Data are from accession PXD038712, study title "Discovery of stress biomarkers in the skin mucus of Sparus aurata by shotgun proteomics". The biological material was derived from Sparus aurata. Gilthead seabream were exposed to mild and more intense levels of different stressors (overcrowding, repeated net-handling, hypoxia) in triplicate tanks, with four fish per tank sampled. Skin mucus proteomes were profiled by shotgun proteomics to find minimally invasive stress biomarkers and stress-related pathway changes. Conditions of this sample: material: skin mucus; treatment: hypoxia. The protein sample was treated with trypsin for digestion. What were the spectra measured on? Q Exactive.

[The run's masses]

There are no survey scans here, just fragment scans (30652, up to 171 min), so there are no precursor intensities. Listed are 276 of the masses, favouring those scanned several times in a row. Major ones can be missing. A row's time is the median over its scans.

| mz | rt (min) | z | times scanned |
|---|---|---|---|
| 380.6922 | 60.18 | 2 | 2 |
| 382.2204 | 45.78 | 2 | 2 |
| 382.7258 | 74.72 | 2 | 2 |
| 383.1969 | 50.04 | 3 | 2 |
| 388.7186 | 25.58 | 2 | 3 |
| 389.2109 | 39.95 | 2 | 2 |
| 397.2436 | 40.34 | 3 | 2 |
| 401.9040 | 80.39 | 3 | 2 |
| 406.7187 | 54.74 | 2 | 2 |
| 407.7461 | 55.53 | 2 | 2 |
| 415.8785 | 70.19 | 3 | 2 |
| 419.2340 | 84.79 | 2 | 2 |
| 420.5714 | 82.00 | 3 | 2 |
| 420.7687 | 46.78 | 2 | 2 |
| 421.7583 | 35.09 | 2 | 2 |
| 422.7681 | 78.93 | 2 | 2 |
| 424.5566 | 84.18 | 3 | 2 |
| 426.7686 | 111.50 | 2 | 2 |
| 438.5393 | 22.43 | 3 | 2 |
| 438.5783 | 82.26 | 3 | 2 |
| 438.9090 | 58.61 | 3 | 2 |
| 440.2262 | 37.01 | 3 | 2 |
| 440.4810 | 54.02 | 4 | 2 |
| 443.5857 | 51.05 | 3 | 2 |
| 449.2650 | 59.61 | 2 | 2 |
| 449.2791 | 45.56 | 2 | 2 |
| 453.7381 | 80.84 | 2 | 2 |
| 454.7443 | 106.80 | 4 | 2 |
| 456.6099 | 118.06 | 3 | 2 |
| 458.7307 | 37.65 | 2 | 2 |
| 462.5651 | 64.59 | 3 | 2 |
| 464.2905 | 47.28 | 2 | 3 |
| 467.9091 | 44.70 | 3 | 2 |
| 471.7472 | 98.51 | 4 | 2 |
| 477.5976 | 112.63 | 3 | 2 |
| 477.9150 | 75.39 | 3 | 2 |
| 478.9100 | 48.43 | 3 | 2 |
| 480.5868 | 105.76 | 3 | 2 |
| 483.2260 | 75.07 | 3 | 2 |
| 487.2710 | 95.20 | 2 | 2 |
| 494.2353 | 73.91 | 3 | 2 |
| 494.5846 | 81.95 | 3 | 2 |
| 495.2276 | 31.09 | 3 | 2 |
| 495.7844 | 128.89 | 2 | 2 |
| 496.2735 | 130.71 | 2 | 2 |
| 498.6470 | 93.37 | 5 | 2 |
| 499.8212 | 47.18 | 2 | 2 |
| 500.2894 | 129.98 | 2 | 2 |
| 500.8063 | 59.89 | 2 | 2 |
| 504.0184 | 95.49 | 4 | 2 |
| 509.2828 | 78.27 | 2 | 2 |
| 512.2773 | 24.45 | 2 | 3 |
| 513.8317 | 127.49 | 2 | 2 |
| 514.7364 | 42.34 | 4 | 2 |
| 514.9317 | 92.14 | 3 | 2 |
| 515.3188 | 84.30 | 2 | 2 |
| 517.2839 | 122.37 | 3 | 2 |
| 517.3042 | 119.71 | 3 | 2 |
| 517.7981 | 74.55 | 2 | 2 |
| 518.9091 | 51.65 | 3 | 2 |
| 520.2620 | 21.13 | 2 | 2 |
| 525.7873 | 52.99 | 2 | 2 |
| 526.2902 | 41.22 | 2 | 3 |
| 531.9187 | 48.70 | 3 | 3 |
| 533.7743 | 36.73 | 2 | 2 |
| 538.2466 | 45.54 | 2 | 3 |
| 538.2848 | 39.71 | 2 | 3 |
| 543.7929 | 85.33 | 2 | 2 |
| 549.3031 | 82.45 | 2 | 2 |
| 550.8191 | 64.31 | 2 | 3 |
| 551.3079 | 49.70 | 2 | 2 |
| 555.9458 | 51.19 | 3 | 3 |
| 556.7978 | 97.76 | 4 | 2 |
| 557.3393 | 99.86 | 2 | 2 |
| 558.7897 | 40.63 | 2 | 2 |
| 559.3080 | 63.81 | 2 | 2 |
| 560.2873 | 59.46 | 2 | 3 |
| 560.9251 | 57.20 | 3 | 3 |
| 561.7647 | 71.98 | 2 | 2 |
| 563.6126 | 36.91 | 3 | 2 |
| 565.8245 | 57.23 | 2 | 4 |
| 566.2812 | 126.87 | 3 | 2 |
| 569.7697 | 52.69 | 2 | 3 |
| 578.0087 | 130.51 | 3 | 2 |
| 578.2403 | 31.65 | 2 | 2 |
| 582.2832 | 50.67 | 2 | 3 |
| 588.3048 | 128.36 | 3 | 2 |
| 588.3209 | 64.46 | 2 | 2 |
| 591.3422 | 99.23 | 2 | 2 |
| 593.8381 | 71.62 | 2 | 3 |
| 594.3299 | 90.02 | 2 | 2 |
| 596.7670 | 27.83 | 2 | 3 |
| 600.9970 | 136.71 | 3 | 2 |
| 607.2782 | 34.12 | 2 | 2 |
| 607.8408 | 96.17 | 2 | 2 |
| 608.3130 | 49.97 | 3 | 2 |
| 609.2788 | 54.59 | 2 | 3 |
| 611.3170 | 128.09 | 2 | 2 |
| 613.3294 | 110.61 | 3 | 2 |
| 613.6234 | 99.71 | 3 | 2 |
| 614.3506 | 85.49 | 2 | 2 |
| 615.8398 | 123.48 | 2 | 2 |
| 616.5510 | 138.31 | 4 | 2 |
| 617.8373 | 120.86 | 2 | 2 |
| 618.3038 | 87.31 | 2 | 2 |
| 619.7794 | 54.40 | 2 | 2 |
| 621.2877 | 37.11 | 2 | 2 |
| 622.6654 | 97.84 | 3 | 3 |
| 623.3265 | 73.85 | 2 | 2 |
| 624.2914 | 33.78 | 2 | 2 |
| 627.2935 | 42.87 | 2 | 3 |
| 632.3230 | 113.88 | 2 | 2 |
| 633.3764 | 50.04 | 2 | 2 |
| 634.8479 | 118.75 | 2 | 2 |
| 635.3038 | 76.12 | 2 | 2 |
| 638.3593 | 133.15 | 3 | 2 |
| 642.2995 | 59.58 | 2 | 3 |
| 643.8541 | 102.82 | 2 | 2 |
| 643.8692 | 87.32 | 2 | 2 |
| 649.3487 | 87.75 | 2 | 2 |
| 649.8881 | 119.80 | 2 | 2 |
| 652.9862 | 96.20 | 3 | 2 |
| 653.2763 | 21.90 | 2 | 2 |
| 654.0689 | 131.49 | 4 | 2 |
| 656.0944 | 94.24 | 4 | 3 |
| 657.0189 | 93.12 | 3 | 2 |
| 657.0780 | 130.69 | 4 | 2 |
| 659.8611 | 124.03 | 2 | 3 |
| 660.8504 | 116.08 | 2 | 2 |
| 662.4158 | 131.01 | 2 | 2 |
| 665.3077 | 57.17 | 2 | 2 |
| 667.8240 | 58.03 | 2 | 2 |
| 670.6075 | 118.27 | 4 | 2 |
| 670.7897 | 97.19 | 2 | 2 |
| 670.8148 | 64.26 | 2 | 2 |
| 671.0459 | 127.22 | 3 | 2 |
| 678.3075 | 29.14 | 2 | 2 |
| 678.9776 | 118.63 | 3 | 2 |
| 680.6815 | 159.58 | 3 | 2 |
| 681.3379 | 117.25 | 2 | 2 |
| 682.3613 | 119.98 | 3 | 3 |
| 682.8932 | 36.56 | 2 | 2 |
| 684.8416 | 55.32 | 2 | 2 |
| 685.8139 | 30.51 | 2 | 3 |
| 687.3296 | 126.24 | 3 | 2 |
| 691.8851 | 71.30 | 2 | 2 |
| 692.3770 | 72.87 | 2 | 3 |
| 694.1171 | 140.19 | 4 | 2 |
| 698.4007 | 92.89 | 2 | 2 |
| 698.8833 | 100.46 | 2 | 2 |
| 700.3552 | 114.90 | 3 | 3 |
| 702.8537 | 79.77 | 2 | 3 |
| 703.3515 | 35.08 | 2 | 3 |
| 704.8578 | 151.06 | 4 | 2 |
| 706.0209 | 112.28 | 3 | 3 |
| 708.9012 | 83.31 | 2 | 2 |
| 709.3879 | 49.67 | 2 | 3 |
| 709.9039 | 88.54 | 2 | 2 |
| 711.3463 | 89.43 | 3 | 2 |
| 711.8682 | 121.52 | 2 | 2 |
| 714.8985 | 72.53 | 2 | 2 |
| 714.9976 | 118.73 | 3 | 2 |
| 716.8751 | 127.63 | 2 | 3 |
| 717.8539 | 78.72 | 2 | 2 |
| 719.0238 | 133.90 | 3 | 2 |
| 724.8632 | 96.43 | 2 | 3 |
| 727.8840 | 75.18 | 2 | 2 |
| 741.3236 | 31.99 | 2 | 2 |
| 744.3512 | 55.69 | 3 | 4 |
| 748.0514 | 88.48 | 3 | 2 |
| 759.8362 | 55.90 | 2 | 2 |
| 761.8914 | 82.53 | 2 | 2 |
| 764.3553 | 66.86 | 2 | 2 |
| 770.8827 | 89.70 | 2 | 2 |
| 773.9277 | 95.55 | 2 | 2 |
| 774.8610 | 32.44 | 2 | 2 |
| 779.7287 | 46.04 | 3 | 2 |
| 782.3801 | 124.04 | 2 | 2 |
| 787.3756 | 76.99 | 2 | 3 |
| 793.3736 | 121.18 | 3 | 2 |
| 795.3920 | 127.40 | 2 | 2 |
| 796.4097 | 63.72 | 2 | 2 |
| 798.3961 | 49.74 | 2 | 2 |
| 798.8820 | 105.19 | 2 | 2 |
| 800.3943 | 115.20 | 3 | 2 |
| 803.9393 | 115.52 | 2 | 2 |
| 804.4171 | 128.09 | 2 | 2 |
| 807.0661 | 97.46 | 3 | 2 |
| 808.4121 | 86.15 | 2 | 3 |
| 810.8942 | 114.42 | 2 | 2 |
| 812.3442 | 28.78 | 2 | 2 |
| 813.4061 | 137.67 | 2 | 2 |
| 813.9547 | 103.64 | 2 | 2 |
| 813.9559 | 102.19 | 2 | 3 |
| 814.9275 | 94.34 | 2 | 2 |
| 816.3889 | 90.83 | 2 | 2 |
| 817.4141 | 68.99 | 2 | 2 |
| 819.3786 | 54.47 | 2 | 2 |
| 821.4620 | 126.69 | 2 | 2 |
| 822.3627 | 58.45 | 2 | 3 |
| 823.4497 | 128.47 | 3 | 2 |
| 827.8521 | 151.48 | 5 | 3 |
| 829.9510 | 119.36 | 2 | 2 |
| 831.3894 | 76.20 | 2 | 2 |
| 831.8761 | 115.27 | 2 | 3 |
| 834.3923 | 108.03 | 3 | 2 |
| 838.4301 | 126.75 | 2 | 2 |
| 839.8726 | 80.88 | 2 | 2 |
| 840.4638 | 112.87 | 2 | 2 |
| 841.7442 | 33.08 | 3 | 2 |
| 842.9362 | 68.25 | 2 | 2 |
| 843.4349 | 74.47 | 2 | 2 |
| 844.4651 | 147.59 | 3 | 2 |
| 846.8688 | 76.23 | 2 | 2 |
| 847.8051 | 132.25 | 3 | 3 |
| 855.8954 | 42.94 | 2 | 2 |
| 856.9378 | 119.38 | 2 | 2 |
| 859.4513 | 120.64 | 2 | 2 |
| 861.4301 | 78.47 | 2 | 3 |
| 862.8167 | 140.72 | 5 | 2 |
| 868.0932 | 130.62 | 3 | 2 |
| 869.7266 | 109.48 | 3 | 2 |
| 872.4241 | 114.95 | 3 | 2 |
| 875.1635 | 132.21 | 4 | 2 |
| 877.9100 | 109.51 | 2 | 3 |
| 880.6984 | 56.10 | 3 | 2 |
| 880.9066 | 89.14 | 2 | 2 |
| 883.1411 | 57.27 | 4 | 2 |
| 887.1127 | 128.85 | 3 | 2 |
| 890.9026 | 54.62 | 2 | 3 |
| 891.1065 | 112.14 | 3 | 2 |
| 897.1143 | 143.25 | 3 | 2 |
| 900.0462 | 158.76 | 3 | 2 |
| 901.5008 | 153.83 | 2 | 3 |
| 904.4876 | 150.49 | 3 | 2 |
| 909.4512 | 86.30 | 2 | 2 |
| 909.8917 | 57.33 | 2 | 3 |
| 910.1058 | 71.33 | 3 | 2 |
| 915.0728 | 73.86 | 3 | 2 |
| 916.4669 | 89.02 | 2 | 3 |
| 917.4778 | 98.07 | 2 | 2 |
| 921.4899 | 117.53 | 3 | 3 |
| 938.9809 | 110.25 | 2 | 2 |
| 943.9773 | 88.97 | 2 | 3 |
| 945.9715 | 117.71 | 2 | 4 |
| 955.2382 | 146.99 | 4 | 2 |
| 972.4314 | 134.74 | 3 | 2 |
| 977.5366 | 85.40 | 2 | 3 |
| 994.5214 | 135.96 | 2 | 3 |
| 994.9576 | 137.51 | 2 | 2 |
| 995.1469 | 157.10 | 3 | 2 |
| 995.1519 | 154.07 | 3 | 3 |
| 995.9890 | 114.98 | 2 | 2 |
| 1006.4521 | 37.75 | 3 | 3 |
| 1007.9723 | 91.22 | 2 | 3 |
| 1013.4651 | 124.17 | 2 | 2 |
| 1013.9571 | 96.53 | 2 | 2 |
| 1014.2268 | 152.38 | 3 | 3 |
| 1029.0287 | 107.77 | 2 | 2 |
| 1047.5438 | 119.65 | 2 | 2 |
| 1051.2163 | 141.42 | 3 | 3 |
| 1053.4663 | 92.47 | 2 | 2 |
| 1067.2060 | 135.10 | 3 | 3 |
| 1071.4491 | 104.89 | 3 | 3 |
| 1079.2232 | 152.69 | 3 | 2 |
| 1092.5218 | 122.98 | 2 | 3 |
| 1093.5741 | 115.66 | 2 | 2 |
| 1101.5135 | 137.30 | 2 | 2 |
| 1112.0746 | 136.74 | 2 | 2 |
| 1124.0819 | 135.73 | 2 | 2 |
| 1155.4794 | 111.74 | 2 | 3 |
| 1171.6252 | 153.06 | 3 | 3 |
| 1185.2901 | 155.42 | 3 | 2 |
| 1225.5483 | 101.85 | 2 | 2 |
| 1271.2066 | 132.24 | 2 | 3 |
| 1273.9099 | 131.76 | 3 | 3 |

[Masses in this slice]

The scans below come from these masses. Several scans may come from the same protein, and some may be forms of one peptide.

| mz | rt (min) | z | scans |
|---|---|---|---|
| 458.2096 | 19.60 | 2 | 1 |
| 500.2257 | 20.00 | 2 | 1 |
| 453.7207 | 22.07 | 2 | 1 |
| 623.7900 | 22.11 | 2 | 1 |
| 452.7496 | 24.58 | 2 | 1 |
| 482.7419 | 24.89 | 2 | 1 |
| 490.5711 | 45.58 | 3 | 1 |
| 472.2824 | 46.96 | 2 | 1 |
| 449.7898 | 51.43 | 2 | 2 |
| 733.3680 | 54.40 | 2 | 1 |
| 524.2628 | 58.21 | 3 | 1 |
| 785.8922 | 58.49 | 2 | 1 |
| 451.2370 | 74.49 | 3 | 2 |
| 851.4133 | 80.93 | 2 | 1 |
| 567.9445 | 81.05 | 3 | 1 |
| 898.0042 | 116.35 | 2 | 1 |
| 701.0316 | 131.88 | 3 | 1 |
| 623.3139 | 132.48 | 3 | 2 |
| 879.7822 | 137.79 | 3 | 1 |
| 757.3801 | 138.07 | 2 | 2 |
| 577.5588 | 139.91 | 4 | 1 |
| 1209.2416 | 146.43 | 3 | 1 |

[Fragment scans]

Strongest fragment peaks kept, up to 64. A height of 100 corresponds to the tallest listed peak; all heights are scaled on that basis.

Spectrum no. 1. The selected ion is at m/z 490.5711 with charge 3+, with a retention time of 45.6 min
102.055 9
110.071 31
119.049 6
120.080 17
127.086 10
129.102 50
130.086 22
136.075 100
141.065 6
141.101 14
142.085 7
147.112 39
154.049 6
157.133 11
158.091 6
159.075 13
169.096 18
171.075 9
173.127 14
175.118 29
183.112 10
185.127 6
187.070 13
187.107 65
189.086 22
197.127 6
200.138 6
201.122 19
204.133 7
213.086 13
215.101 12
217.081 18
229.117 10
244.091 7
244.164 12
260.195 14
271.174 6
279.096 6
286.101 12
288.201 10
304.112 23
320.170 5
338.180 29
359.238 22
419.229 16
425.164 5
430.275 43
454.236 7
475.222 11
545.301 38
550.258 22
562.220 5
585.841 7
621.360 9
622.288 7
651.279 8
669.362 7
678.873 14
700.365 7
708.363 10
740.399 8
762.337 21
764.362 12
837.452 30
What each peak is: 175.118 [y1]; 288.201 [y2]; 359.238 [y3]; 430.275 [y4]; 545.301 [y5]; 708.363 [y6]; 201.122 [b2]; 338.180 [b3]; 550.258 [b5]; 762.337 [b7]; 158.091 [y1-NH3]; 271.174 [y2-NH3]; 183.112 [b2-H2O]; 320.170 [b3-H2O]; 173.127 [a2]; 425.164 [int(PDPD)]; 110.071 [immonium H]; 136.075 [immonium Y]
Assignment: TVHPDPDYDAALR [confident]

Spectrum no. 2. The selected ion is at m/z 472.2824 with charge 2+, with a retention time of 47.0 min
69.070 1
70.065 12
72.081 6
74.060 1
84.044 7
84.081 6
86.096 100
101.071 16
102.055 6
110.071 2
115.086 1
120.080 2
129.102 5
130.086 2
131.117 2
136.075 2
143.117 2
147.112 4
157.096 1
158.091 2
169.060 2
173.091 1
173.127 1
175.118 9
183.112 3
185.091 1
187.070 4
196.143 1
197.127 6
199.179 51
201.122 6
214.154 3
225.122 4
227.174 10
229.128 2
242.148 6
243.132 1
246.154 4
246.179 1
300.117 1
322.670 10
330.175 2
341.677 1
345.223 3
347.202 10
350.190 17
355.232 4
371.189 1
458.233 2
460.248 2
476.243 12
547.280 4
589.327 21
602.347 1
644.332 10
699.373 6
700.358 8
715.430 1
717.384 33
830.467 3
What each peak is: 175.118 [y1]; 246.154 [y2]; 347.202 [y3]; 476.243 [y4]; 589.327 [y5]; 717.384 [y6]; 830.467 [y7]; 227.174 [b2]; 355.232 [b3]; 158.091 [y1-NH3]; 229.128 [y2-NH3]; 330.175 [y3-NH3]; 458.233 [y4-H2O]; 699.373 [y6-H2O]; 700.358 [y6-NH3]; 350.190 [y6-H2O^2+]; 199.179 [a2]; 173.091 [int(TA)]; 214.154 [int(IQ-CO)]; 225.122 [int(LE-H2O)]; 242.148 [int(IQ)]; 243.132 [int(LE)]; 371.189 [int(QLE)]; 74.060 [immonium T]; 84.044 [immonium E-H2O]; 86.096 [immonium L/I]; 101.071 [immonium Q]; 102.055 [immonium E]
Assignment: LIQLETAR [confident]

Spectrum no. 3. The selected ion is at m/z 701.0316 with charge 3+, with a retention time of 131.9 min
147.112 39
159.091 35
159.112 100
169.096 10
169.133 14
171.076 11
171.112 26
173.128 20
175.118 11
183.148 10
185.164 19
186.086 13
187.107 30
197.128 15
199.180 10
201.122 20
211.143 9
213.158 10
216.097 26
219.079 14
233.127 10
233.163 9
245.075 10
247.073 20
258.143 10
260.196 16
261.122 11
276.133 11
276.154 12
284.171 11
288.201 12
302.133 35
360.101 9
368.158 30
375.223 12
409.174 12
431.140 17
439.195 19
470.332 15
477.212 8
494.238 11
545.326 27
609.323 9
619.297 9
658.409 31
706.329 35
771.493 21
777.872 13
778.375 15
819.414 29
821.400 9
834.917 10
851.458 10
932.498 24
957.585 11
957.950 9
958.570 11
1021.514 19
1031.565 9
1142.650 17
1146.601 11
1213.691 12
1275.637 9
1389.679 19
What each peak is: 147.112 [y1]; 276.154 [y2]; 375.223 [y3]; 545.326 [y5]; 658.409 [y6]; 771.493 [y7]; 1142.650 [y11]; 1213.691 [y12]; 216.097 [b2]; 258.143 [y2-H2O]; 186.086 [int(GAG)]; 159.091 [immonium W]
Assignment: SQSSGAGGQGAAGGAWIIGIVEK [fairly confident]
Probable second peptide in the scan: VADDEALNEDVLLSMGFHK (3+), giving 171.112 [b2]; 284.171 [y2]; 619.297 [y5]; 706.329 [y6]; 819.414 [y7]; 932.498 [y8]; 1031.565 [y9]; 1275.637 [y11]; 1389.679 [y12]

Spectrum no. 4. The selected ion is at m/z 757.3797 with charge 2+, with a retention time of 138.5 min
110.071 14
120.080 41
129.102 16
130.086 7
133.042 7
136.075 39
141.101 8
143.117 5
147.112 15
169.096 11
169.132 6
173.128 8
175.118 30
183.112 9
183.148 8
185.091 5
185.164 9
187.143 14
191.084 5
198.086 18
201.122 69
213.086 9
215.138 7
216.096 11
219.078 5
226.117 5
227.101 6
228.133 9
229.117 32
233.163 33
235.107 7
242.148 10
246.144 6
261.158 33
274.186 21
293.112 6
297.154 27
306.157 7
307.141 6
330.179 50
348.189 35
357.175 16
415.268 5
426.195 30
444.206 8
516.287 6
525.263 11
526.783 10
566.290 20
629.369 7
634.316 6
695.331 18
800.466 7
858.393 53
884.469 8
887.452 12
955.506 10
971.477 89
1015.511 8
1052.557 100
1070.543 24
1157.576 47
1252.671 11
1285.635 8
What each peak is: 175.118 [y1]; 274.186 [y2]; 566.290 [y4]; 695.331 [y5]; 858.393 [y6]; 971.477 [y7]; 1070.543 [y8]; 1157.576 [y9]; 1285.635 [y10]; 229.117 [b2]; 357.175 [b3]; 444.206 [b4]; 634.316 [y10-H2O^2+]; 426.195 [b4-H2O]; 525.263 [b5-H2O]; 201.122 [a2]; 198.086 [int(QS-H2O)]; 216.096 [int(QS)]; 242.148 [int(LQ)]; 293.112 [int(YE)]; 136.075 [immonium Y]
Assignment: DLQSVLYEYEVR [confident]
Probable second peptide in the scan: LFSLPAQPLWNAR (2+), giving 261.158 [b2]; 348.189 [b3]; 884.469 [y7]; 955.506 [y8]; 1052.557 [y9]; 1252.671 [y11]

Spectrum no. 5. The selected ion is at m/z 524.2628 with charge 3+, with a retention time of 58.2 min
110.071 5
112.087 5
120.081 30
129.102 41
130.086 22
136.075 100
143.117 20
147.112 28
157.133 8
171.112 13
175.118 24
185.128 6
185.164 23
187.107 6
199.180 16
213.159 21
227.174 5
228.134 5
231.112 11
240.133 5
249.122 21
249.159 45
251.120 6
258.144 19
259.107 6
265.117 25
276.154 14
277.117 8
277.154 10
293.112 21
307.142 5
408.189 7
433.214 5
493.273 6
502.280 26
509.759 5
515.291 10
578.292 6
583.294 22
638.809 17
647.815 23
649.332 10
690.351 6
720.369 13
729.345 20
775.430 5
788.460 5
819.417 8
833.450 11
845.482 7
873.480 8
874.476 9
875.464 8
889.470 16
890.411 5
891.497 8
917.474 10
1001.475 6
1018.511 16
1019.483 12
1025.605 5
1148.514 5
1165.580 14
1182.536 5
What each peak is: 147.112 [y1]; 276.154 [y2]; 775.430 [y6]; 889.470 [y7]; 1018.511 [y8]; 509.759 [y8^2+]; 1165.580 [y9]; 583.294 [y9^2+]; 647.815 [y10^2+]; 729.345 [y11^2+]; 277.154 [b2]; 129.102 [y1-H2O]; 130.086 [y1-NH3]; 258.144 [y2-H2O]; 638.809 [y10-H2O^2+]; 249.159 [a2]; 249.122 [int(EF-CO)]; 259.107 [int(EF-H2O)]; 265.117 [int(YE-CO)]; 277.117 [int(EF)]; 293.112 [int(YE)]; 112.087 [immonium R-NH3]; 120.081 [immonium F]; 136.075 [immonium Y]
Assignment: IYEFENTRIEEK [confident]

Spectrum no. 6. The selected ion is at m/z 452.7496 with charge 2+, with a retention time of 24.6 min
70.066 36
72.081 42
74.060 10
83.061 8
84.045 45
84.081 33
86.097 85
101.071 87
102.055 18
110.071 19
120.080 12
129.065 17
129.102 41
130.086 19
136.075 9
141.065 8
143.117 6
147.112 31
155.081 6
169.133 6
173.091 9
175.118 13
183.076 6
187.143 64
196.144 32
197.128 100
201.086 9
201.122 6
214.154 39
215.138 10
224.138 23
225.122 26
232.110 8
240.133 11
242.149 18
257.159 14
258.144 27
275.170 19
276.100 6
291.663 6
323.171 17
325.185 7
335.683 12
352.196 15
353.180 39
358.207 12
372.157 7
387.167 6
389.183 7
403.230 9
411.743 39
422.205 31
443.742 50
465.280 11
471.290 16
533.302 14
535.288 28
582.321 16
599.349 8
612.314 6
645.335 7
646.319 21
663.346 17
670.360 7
What each peak is: 147.112 [y1]; 275.170 [y2]; 422.205 [y3]; 535.288 [y4]; 663.346 [y5]; 242.149 [b2]; 129.102 [y1-H2O]; 130.086 [y1-NH3]; 257.159 [y2-H2O]; 258.144 [y2-NH3]; 358.207 [y3-CH4SO]; 471.290 [y4-CH4SO]; 599.349 [y5-CH4SO]; 646.319 [y5-NH3]; 224.138 [b2-H2O]; 225.122 [b2-NH3]; 352.196 [b3-H2O]; 353.180 [b3-NH3]; 465.280 [b4-H2O]; 612.314 [b5-H2O]; 101.071 [a1]; 214.154 [a2]; 443.742 [p-H2O^2+]; 276.100 [int(M(+15.99)Q)]; 389.183 [int(QLM(+15.99))]; 84.045 [immonium Q-NH3]; 84.081 [immonium K-NH3]; 86.097 [immonium L/I]
Assignment: QLQLM(+15.99)QK [confident]

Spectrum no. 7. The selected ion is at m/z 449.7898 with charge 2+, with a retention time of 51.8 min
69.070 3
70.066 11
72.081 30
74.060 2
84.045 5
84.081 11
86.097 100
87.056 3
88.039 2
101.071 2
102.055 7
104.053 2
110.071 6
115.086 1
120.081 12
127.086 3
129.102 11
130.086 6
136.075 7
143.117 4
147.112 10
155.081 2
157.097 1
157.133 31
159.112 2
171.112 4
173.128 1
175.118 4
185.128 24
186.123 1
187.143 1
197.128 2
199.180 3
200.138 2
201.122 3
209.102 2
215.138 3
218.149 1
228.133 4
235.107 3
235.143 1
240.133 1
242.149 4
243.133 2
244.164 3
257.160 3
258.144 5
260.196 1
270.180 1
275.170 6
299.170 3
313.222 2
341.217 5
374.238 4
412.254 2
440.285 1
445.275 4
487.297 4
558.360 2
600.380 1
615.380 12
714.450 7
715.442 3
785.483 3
What each peak is: 147.112 [y1]; 275.170 [y2]; 374.238 [y3]; 445.275 [y4]; 558.360 [y5]; 615.380 [y6]; 714.450 [y7]; 785.483 [y8]; 185.128 [b2]; 341.217 [b4]; 129.102 [y1-H2O]; 130.086 [y1-NH3]; 257.160 [y2-H2O]; 258.144 [y2-NH3]; 157.133 [a2]; 313.222 [a4]; 143.117 [int(AV-CO)]; 157.097 [int(VG)]; 171.112 [int(AV)]; 200.138 [int(VQ-CO)]; 228.133 [int(VQ)]; 242.149 [int(GLA)]; 270.180 [int(VGL)]; 299.170 [int(AVQ)]; 412.254 [int(LAVQ)]; 72.081 [immonium V]; 84.045 [immonium Q-NH3]; 84.081 [immonium K-NH3]; 86.097 [immonium L/I]; 101.071 [immonium Q]
Assignment: LAVGLAVQK [confident]

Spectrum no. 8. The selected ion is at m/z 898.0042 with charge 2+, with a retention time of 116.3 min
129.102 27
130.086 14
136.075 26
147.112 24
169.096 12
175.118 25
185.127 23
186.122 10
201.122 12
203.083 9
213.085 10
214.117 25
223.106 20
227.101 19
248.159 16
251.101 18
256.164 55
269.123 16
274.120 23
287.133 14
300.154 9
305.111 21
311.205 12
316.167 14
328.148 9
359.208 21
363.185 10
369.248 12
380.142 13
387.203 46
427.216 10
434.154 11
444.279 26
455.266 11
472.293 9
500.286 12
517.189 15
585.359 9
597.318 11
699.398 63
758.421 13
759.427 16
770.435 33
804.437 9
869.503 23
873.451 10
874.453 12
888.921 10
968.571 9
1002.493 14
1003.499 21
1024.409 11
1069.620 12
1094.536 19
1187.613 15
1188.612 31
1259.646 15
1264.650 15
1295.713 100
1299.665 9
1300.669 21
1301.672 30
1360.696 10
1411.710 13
What each peak is: 147.112 [y1]; 444.279 [y4]; 699.398 [y7]; 770.435 [y8]; 869.503 [y9]; 968.571 [y10]; 1069.620 [y11]; 1295.713 [y13]; 185.127 [b2]; 256.164 [b3]; 387.203 [b4]; 500.286 [b5]; 129.102 [y1-H2O]; 130.086 [y1-NH3]; 359.208 [a4]; 472.293 [a5]; 274.120 [int(AAM)]; 316.167 [int(AML)]; 328.148 [int(PET)]; 427.216 [int(PETV)]; 597.318 [int(PETVVA)]
Assignment: LAAMLPETVVAPSAPSLK [confident]

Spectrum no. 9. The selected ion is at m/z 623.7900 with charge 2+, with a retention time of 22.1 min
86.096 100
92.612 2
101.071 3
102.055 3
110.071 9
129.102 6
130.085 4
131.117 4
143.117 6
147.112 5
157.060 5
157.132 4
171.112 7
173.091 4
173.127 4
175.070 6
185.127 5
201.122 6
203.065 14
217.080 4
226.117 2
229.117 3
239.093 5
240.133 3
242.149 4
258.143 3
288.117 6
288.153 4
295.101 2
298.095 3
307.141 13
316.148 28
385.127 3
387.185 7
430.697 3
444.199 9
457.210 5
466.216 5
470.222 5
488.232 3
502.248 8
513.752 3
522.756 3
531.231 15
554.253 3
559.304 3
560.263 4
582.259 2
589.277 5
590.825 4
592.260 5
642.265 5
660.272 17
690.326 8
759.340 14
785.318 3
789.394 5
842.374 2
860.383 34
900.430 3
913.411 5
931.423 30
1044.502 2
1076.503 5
What each peak is: 147.112 [y1]; 307.141 [y2]; 444.199 [y3]; 531.231 [y4]; 660.272 [y5]; 759.340 [y6]; 860.383 [y7]; 430.697 [y7^2+]; 931.423 [y8]; 466.216 [y8^2+]; 1044.502 [y9]; 522.756 [y9^2+]; 203.065 [b2]; 316.148 [b3]; 387.185 [b4]; 488.232 [b5]; 129.102 [y1-H2O]; 130.085 [y1-NH3]; 642.265 [y5-H2O]; 842.374 [y7-H2O]; 913.411 [y8-H2O]; 457.210 [y8-H2O^2+]; 513.752 [y9-H2O^2+]; 470.222 [b5-H2O]; 175.070 [a2]; 288.153 [a3]; 157.132 [int(IA-CO)]; 173.091 [int(AT)]; 173.127 [int(TV-CO)]; 185.127 [int(IA)]; 201.122 [int(TV)]; 217.080 [int(ES)]; 229.117 [int(DI)]; 298.095 [int(HC(+57.02))]; 385.127 [int(SHC(+57.02))]; 86.096 [immonium L/I]; 102.055 [immonium E]; 110.071 [immonium H]
Assignment: SDIATVESHC(+57.02)K [confident]

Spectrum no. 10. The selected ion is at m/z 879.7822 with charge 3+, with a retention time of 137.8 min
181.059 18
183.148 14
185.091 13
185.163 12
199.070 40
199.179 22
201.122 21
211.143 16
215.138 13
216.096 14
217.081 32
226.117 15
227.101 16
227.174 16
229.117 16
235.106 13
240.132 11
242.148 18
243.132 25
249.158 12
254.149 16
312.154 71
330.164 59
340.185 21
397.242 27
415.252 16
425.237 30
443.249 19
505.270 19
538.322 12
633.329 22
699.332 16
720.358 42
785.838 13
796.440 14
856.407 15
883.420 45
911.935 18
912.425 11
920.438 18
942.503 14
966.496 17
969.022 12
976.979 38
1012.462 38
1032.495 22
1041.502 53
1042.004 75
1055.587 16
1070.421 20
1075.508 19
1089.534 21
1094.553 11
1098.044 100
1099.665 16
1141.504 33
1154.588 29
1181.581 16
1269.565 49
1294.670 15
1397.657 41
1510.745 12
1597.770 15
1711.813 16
What each peak is: 505.270 [y4]; 633.329 [y5]; 720.358 [y6]; 883.420 [y7]; 1012.462 [y8]; 1141.504 [y9]; 1269.565 [y10]; 1397.657 [y11]; 699.332 [y11^2+]; 1510.745 [y12]; 1597.770 [y13]; 1711.813 [y14]; 856.407 [y14^2+]; 920.438 [y15^2+]; 976.979 [y16^2+]; 1041.502 [y17^2+]; 1098.044 [y18^2+]; 1154.588 [y19^2+]; 217.081 [b2]; 330.164 [b3]; 443.249 [b4]; 1181.581 [b20^2+]; 911.935 [y15-NH3^2+]; 1032.495 [y17-H2O^2+]; 1089.534 [y18-NH3^2+]; 199.070 [b2-H2O]; 312.154 [b3-H2O]; 425.237 [b4-H2O]; 538.322 [b5-H2O]; 415.252 [a4]; 199.179 [int(LI-CO)]; 201.122 [int(SL)]; 215.138 [int(IE-CO)]; 216.096 [int(SQ)]; 227.174 [int(LI)]; 242.148 [int(LQ)]; 243.132 [int(IE)]; 1042.004 [y17^2+ iso1]
Assignment: ESLIIELQNSIKQEEYSQTQTR [confident]

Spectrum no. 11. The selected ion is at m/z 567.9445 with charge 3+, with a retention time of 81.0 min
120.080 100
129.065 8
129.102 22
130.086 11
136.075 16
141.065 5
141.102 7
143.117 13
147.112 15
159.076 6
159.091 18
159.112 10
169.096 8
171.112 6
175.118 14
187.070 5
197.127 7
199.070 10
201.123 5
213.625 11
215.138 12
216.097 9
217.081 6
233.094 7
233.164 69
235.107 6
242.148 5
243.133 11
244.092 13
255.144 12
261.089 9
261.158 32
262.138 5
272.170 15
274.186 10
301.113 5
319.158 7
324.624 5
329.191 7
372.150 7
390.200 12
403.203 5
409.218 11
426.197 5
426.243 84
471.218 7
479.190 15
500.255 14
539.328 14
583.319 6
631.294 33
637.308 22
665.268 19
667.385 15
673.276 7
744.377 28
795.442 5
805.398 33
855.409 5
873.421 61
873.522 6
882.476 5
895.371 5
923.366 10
What each peak is: 175.118 [y1]; 272.170 [y2]; 329.191 [y3]; 426.243 [y4]; 213.625 [y4^2+]; 539.328 [y5]; 667.385 [y6]; 795.442 [y7]; 882.476 [y8]; 129.065 [b2]; 244.092 [b3]; 372.150 [b4]; 471.218 [b5]; 673.276 [b7]; 255.144 [y2-NH3]; 409.218 [y4-NH3]; 216.097 [a3]; 301.113 [int(GDQ)]; 120.080 [immonium F]
Assignment: AGDQVSDFSQQLPGPR [confident]

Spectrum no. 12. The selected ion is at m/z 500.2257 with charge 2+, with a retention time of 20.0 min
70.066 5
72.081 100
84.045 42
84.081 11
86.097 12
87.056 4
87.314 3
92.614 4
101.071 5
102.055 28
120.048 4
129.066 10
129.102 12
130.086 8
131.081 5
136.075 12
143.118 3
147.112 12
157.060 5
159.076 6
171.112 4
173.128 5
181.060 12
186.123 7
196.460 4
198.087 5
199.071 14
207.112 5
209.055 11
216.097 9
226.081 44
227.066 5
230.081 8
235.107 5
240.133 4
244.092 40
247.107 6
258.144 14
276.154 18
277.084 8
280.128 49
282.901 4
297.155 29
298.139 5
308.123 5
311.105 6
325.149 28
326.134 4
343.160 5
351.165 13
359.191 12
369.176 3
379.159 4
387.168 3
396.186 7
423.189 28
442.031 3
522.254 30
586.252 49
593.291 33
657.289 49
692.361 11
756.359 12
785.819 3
What each peak is: 147.112 [y1]; 276.154 [y2]; 423.189 [y3]; 586.252 [y4]; 657.289 [y5]; 756.359 [y6]; 244.092 [b2]; 343.160 [b3]; 129.102 [y1-H2O]; 130.086 [y1-NH3]; 258.144 [y2-H2O]; 359.191 [y3-CH4SO]; 522.254 [y4-CH4SO]; 593.291 [y5-CH4SO]; 692.361 [y6-CH4SO]; 226.081 [b2-H2O]; 227.066 [b2-NH3]; 325.149 [b3-H2O]; 326.134 [b3-NH3]; 396.186 [b4-H2O]; 102.055 [a1]; 216.097 [a2]; 143.118 [int(VA-CO)]; 171.112 [int(VA)]; 207.112 [int(AY-CO)]; 235.107 [int(AY)]; 277.084 [int(M(+15.99)E)]; 311.105 [int(YM(+15.99))]; 72.081 [immonium V]; 84.045 [immonium E-H2O]; 84.081 [immonium K-NH3]; 87.056 [immonium N]; 136.075 [immonium Y]
Assignment: ENVAYM(+15.99)EK [confident]

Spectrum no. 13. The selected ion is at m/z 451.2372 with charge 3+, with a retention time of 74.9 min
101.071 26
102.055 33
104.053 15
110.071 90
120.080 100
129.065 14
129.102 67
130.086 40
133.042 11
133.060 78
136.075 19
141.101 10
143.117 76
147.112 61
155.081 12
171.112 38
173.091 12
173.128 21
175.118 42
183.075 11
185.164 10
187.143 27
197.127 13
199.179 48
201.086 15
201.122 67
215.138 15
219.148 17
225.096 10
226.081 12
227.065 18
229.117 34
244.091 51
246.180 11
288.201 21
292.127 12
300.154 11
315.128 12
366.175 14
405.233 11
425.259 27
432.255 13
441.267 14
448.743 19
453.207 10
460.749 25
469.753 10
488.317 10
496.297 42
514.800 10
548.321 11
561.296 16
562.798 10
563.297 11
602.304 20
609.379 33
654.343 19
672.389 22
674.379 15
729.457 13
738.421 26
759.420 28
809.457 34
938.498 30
What each peak is: 175.118 [y1]; 288.201 [y2]; 425.259 [y3]; 496.297 [y4]; 609.379 [y5]; 738.421 [y6]; 809.457 [y7]; 405.233 [y7^2+]; 938.498 [y8]; 469.753 [y8^2+]; 244.091 [b2]; 315.128 [b3]; 460.749 [y8-H2O^2+]; 226.081 [b2-H2O]; 227.065 [b2-NH3]; 300.154 [int(AVE)]; 101.071 [immonium Q]; 102.055 [immonium E]; 110.071 [immonium H]
Assignment: DQAVEAELAHLR [confident]

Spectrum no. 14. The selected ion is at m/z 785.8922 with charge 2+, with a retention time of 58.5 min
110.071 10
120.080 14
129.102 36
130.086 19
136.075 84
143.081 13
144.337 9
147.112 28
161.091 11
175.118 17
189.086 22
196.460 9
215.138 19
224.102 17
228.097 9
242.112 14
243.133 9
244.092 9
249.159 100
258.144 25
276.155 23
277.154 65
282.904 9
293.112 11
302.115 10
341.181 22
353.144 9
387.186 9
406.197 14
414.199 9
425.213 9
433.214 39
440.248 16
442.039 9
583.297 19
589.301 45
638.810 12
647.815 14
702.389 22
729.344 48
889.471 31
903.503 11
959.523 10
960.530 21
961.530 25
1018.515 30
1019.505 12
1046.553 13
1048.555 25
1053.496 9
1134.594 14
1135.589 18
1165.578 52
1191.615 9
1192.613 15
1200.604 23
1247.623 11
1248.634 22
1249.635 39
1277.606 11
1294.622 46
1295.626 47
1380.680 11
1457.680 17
Same neutral mass as scan 5, in a different charge state and at about the same time. The peaks in common include scan 5's y1, y2, y7, y8, y9, y9^2+, y10^2+ and y11^2+.
What each peak is: 147.112 [y1]; 276.155 [y2]; 889.471 [y7]; 1018.515 [y8]; 1165.578 [y9]; 583.297 [y9^2+]; 1294.622 [y10]; 647.815 [y10^2+]; 1457.680 [y11]; 729.344 [y11^2+]; 277.154 [b2]; 406.197 [b3]; 1053.496 [b8]; 1295.626 [b10]; 129.102 [y1-H2O]; 130.086 [y1-NH3]; 258.144 [y2-H2O]; 387.186 [y3-H2O]; 638.810 [y10-H2O^2+]; 1277.606 [b10-H2O]; 249.159 [a2]; 215.138 [int(IE-CO)]; 243.133 [int(IE)]; 244.092 [int(EN)]; 293.112 [int(YE)]; 120.080 [immonium F]; 136.075 [immonium Y]
Assignment: IYEFENTRIEEK [confident]

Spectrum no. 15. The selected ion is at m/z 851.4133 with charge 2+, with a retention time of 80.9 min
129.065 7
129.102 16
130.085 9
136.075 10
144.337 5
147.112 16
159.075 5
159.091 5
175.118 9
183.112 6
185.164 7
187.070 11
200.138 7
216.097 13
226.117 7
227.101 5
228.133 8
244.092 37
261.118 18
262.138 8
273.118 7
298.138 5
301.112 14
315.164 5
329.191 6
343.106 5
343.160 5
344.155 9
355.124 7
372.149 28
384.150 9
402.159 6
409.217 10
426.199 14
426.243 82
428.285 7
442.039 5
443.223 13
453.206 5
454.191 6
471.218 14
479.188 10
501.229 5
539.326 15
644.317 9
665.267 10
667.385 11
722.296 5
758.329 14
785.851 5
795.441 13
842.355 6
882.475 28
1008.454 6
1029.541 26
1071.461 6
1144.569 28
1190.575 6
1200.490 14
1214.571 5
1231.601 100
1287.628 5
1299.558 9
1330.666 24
Same neutral mass as scan 11, in a different charge state and at about the same time. The peaks in common include that scan's b5, y1, y3, y4, y5, y6, y7 and y8.
What each peak is: 175.118 [y1]; 329.191 [y3]; 426.243 [y4]; 539.326 [y5]; 667.385 [y6]; 795.441 [y7]; 882.475 [y8]; 1029.541 [y9]; 1144.569 [y10]; 1231.601 [y11]; 1330.666 [y12]; 129.065 [b2]; 244.092 [b3]; 372.149 [b4]; 471.218 [b5]; 409.217 [y4-NH3]; 1214.571 [y11-NH3]; 355.124 [b4-NH3]; 453.206 [b5-H2O]; 454.191 [b5-NH3]; 216.097 [a3]; 344.155 [a4]; 443.223 [a5]; 200.138 [int(QV-CO)]; 228.133 [int(QV)]; 301.112 [int(GDQ)]; 315.164 [int(QVS)]; 343.160 [int(DQV)]
Assignment: AGDQVSDFSQQLPGPR [confident]

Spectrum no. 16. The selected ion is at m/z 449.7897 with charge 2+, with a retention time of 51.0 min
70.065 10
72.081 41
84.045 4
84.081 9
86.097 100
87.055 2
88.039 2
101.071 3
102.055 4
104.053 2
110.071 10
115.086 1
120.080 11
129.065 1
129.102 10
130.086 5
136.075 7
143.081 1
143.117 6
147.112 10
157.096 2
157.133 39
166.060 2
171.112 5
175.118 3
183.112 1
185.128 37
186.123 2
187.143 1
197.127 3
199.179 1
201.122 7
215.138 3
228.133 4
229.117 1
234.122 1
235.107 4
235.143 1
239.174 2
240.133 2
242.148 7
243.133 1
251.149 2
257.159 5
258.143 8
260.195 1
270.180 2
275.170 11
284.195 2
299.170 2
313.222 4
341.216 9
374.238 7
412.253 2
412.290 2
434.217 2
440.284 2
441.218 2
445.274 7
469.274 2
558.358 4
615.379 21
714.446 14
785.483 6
The same precursor as scan 7. Recurring here: that scan's y1, y2, y3, y4, y5, y6, y7 and y8.
What each peak is: 147.112 [y1]; 275.170 [y2]; 374.238 [y3]; 445.274 [y4]; 558.358 [y5]; 615.379 [y6]; 714.446 [y7]; 785.483 [y8]; 185.128 [b2]; 284.195 [b3]; 341.216 [b4]; 129.102 [y1-H2O]; 130.086 [y1-NH3]; 257.159 [y2-H2O]; 258.143 [y2-NH3]; 157.133 [a2]; 313.222 [a4]; 143.117 [int(AV-CO)]; 157.096 [int(VG)]; 171.112 [int(AV)]; 228.133 [int(VQ)]; 242.148 [int(GLA)]; 270.180 [int(VGL)]; 299.170 [int(AVQ)]; 412.253 [int(LAVQ)]; 72.081 [immonium V]; 84.045 [immonium Q-NH3]; 84.081 [immonium K-NH3]; 86.097 [immonium L/I]; 101.071 [immonium Q]
Assignment: LAVGLAVQK [confident]

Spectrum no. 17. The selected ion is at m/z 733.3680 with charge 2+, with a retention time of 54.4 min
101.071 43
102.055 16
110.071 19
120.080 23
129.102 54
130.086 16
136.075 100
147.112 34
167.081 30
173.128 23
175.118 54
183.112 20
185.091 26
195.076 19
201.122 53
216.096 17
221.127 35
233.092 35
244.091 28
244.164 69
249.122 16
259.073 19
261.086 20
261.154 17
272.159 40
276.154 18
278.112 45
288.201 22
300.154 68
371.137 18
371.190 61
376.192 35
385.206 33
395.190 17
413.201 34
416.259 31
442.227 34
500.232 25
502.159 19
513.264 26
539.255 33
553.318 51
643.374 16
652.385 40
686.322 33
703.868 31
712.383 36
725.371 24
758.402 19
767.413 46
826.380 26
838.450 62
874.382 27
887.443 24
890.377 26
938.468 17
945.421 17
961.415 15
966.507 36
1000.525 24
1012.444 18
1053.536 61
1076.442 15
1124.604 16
What each peak is: 175.118 [y1]; 288.201 [y2]; 416.259 [y3]; 553.318 [y4]; 652.385 [y5]; 767.413 [y6]; 838.450 [y7]; 966.507 [y8]; 1053.536 [y9]; 413.201 [b4]; 500.232 [b5]; 195.076 [b2-H2O]; 395.190 [b4-H2O]; 185.091 [a2]; 385.206 [a4]; 101.071 [immonium Q]; 110.071 [immonium H]
Assignment: (-17.03)-QTSLSQADVHQIR [fairly confident]

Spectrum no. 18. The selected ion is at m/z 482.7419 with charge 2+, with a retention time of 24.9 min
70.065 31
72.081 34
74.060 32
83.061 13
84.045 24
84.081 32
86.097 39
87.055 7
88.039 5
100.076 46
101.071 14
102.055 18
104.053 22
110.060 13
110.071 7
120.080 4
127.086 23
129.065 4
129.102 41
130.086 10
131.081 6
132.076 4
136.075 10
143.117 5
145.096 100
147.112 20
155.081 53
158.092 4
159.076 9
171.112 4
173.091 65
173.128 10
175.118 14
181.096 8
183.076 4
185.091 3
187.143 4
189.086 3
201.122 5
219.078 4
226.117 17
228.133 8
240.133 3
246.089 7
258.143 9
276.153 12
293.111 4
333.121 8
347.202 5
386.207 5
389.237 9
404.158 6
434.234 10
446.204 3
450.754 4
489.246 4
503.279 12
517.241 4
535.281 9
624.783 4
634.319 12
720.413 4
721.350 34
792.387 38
What each peak is: 147.112 [y1]; 276.153 [y2]; 389.237 [y3]; 503.279 [y4]; 634.319 [y5]; 721.350 [y6]; 792.387 [y7]; 173.091 [b2]; 129.102 [y1-H2O]; 130.086 [y1-NH3]; 258.143 [y2-H2O]; 155.081 [b2-H2O]; 226.117 [b3-H2O]; 145.096 [a2]; 131.081 [int(AS-CO)]; 159.076 [int(AS)]; 219.078 [int(SM)]; 228.133 [int(NL)]; 246.089 [int(MN)]; 333.121 [int(SMN)]; 404.158 [int(ASMN)]; 446.204 [int(SMNL)]; 74.060 [immonium T]; 84.045 [immonium E-H2O]; 84.081 [immonium K-NH3]; 86.097 [immonium L/I]; 87.055 [immonium N]; 102.055 [immonium E]; 104.053 [immonium M]
Assignment: ATASMNLEK [confident]

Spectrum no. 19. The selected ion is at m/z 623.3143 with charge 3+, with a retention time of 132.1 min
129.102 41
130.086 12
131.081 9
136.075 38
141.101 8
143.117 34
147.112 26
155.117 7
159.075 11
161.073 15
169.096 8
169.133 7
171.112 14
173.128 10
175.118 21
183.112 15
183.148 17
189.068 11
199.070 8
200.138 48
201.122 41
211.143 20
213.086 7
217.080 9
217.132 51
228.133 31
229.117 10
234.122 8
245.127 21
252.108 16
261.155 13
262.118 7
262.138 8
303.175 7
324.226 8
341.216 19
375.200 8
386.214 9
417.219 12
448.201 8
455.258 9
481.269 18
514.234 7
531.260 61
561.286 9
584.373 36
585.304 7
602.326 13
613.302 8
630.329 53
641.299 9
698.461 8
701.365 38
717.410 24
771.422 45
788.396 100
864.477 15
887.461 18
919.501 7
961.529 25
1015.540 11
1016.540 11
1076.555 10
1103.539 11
What each peak is: 175.118 [y1]; 303.175 [y2]; 417.219 [y3]; 531.260 [y4]; 630.329 [y5]; 701.365 [y6]; 788.396 [y7]; 887.461 [y8]; 1103.539 [y10]; 228.133 [b2]; 341.216 [b3]; 455.258 [b4]; 602.326 [b5]; 514.234 [y4-NH3]; 613.302 [y5-NH3]; 585.304 [b5-NH3]; 200.138 [a2]; 131.081 [int(SA-CO)]; 143.117 [int(AV-CO)]; 159.075 [int(SA)]; 171.112 [int(AV)]; 199.070 [int(SE-H2O)]; 201.122 [int(EV-CO)]; 217.080 [int(SE)]; 229.117 [int(EV)]; 234.122 [int(NF-CO)]; 262.118 [int(NF)]; 375.200 [int(LNF)]; 136.075 [immonium Y]
Assignment: NLLNFYSEVSAVNNQR [confident]

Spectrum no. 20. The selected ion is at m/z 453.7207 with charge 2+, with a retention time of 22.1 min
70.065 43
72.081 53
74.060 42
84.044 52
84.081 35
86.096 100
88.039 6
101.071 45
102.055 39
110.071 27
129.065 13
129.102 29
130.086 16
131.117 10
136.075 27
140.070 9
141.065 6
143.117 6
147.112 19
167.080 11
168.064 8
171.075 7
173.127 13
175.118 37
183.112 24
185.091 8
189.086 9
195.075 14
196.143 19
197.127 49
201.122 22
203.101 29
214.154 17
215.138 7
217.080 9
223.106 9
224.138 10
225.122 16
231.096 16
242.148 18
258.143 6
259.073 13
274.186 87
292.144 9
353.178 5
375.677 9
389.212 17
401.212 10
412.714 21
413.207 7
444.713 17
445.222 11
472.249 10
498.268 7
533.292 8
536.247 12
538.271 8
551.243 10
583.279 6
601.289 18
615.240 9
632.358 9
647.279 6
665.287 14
What each peak is: 175.118 [y1]; 274.186 [y2]; 389.212 [y3]; 536.247 [y4]; 665.287 [y5]; 242.148 [b2]; 472.249 [y4-CH4SO]; 601.289 [y5-CH4SO]; 647.279 [y5-H2O]; 224.138 [b2-H2O]; 225.122 [b2-NH3]; 353.178 [b3-H2O]; 615.240 [b5-H2O]; 101.071 [a1]; 214.154 [a2]; 444.713 [p-H2O^2+]; 72.081 [immonium V]; 84.044 [immonium E-H2O]; 86.096 [immonium L/I]; 88.039 [immonium D]; 102.055 [immonium E]
Assignment: QLEM(+15.99)DVR [confident]

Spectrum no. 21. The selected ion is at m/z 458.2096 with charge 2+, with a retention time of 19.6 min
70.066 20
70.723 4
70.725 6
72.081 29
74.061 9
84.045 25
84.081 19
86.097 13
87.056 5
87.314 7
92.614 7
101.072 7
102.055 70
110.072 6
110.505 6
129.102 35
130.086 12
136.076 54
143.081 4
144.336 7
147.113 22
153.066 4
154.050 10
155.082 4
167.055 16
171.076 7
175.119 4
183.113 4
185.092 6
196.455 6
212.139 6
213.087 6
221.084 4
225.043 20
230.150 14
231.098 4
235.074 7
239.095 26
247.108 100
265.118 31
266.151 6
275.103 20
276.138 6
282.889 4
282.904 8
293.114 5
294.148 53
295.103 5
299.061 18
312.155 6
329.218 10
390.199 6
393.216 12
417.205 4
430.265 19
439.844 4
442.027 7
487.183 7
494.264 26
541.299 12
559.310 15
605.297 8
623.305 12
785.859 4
What each peak is: 147.113 [y1]; 294.148 [y2]; 393.216 [y3]; 494.264 [y4]; 623.305 [y5]; 312.155 [y5^2+]; 293.114 [b2]; 129.102 [y1-H2O]; 130.086 [y1-NH3]; 230.150 [y2-CH4SO]; 276.138 [y2-H2O]; 329.218 [y3-CH4SO]; 430.265 [y4-CH4SO]; 559.310 [y5-CH4SO]; 605.297 [y5-H2O]; 275.103 [b2-H2O]; 102.055 [a1]; 265.118 [a2]; 72.081 [immonium V]; 74.061 [immonium T]; 84.045 [immonium E-H2O]; 84.081 [immonium K-NH3]; 136.076 [immonium Y]
Assignment: EYETVM(+15.99)K [confident]

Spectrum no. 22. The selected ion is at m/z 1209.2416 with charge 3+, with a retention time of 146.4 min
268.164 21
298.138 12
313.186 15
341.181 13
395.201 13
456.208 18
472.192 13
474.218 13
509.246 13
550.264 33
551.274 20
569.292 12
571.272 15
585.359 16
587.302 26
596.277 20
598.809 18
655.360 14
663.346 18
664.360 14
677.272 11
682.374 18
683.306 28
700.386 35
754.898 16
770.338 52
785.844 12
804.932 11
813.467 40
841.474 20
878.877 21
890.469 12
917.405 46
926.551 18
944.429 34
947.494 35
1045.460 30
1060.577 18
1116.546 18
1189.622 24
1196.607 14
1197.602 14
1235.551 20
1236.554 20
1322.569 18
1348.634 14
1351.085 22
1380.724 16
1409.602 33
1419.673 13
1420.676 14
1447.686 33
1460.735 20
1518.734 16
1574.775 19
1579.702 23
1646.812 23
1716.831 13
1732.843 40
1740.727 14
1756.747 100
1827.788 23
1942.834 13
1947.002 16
What each peak is: 395.201 [y3]; 509.246 [y4]; 596.277 [y5]; 683.306 [y6]; 770.338 [y7]; 917.405 [y8]; 1045.460 [y9]; 1322.569 [y11]; 1409.602 [y12]; 1756.747 [y15]; 878.877 [y15^2+]; 1827.788 [y16]; 474.218 [b5]; 587.302 [b6]; 700.386 [b7]; 813.467 [b8]; 926.551 [b9]; 298.138 [b3-H2O]; 456.208 [b5-H2O]; 569.292 [b6-H2O]; 682.374 [b7-H2O]; 268.164 [int(PVA)]; 571.272 [int(PVASTD)]
Assignment: DISTGLLLLPVASTDTSNAPSYSNYQFSSSNGRY [fairly confident]
Probable second peptide in the scan: NLSKPVTTPEEIAQVATISANGDVEIGNIISNAMK (3+), giving 550.264 [y5]; 663.346 [y6]; 841.474 [b8]; 890.469 [y8]; 947.494 [y9]; 1060.577 [y10]; 1189.622 [y11]; 1196.607 [b11]; 1380.724 [b13]; 1460.735 [y14]; 1574.775 [y15]; 1732.843 [y17]

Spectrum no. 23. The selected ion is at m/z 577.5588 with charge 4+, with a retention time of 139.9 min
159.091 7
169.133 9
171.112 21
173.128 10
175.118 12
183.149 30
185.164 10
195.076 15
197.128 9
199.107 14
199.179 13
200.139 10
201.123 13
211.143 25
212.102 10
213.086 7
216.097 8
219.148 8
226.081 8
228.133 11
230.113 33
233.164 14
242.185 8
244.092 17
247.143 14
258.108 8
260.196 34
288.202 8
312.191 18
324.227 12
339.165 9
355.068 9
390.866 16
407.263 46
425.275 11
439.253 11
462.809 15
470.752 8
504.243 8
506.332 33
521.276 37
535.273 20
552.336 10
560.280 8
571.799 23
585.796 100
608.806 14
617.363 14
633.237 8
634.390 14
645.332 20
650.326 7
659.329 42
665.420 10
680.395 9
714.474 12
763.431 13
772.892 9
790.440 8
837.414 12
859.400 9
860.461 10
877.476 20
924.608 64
What each peak is: 260.196 [y2]; 407.263 [y3]; 506.332 [y4]; 634.390 [y5]; 763.431 [y6]; 877.476 [y7]; 199.107 [b2]; 312.191 [b3]; 425.275 [b4]; 790.440 [b7]; 521.276 [b9^2+]; 585.796 [b10^2+]; 390.866 [b10^3+]; 659.329 [b11^2+]; 772.892 [b13^2+]; 837.414 [b14^2+]; 242.185 [y2-H2O]; 617.363 [y5-NH3]; 650.326 [b11-H2O^2+]; 171.112 [a2]; 183.149 [int(PI-CO)]; 200.139 [int(LN-CO)]; 211.143 [int(PI)]; 216.097 [int(NE-CO)]; 219.148 [int(VF-CO)]; 226.081 [int(NE-H2O)]; 228.133 [int(LN)]; 230.113 [int(EQ-CO)]; 244.092 [int(NE)]; 247.143 [int(VF)]; 258.108 [int(EQ)]; 324.227 [int(PIL)]; 504.243 [int(NEFL)]
Assignment: TPILLHDHNEFLNEQVFLK [confident]

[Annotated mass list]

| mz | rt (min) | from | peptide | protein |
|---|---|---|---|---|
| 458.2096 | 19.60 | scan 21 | EYETVM(+15.99)K | CSTF3 |
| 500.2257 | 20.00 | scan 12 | ENVAYM(+15.99)EK | cab39l1 |
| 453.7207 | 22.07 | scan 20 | QLEM(+15.99)DVR | Envoplakin-like (A0A671TZM8) |
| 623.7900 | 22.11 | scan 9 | SDIATVESHC(+57.02)K | Envoplakin-like (A0A671TZM8) |
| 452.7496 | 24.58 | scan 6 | QLQLM(+15.99)QK | Envoplakin-like (A0A671TZM8) |
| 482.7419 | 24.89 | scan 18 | ATASMNLEK | Envoplakin-like (A0A671TZM8) |
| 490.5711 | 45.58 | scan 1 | TVHPDPDYDAALR | ACY1 |
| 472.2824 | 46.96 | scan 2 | LIQLETAR | Envoplakin-like (A0A671TZM8) |
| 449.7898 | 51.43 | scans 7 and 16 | LAVGLAVQK | Envoplakin-like (A0A671TZM8) |
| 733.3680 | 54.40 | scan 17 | (-17.03)-QTSLSQADVHQIR | Envoplakin-like (A0A671TZM8) |
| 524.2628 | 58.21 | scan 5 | IYEFENTRIEEK | Envoplakin-like (A0A671TZM8) |
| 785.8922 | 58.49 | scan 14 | IYEFENTRIEEK | Envoplakin-like (A0A671TZM8) |
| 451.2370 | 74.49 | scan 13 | DQAVEAELAHLR | Envoplakin-like (A0A671TZM8) |
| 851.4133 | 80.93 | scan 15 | AGDQVSDFSQQLPGPR | SEPHS2 |
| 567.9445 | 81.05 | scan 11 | AGDQVSDFSQQLPGPR | SEPHS2 |
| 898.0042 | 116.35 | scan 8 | LAAMLPETVVAPSAPSLK | CSTF3 |
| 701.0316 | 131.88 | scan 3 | SQSSGAGGQGAAGGAWIIGIVEK | SEPHS2 |
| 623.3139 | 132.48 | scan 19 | NLLNFYSEVSAVNNQR | Envoplakin-like (A0A671TZM8) |
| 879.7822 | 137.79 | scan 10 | ESLIIELQNSIKQEEYSQTQTR | Envoplakin-like (A0A671TZM8) |
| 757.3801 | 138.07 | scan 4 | DLQSVLYEYEVR | Envoplakin-like (A0A671TZM8) |
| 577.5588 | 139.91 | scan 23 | TPILLHDHNEFLNEQVFLK | ACY1 |
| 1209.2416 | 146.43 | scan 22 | DISTGLLLLPVASTDTSNAPSYSNYQFSSSNGRY | Envoplakin-like (A0A671TZM8) |

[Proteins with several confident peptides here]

- Scans 1 and 23: 2 peptides of N-acyl-aliphatic-L-amino acid amidohydrolase (ACY1, A0A671YCV1). These scans cover residues 106-118 and 450-468 of its 490 residues.
- Scans 2, 4, 5, 6, 7, 9, 10, 13, 14, 16, 17, 18, 19, 20 and 22: 13 peptides of Envoplakin-like (LOC115575925, A0A671TZM8). These scans cover residues 305-313, 348-354, 487-498, 543-566, 776-786, 1083-1089, 1099-1111, 1125-1136, 1206-1217, 1329-1350, 1588-1596 and 1676-1709 of its 1709 residues.
- Scans 3, 11 and 15: 2 peptides of selenide, water dikinase (SEPHS2, A0A671TV49). These scans cover residues 65-80 and 359-381 of its 421 residues.
- Scans 8 and 21: 2 peptides of Cleavage stimulation factor subunit 3 (CSTF3, A0A671VH62). These scans cover residues 233-239 and 565-582 of its 726 residues.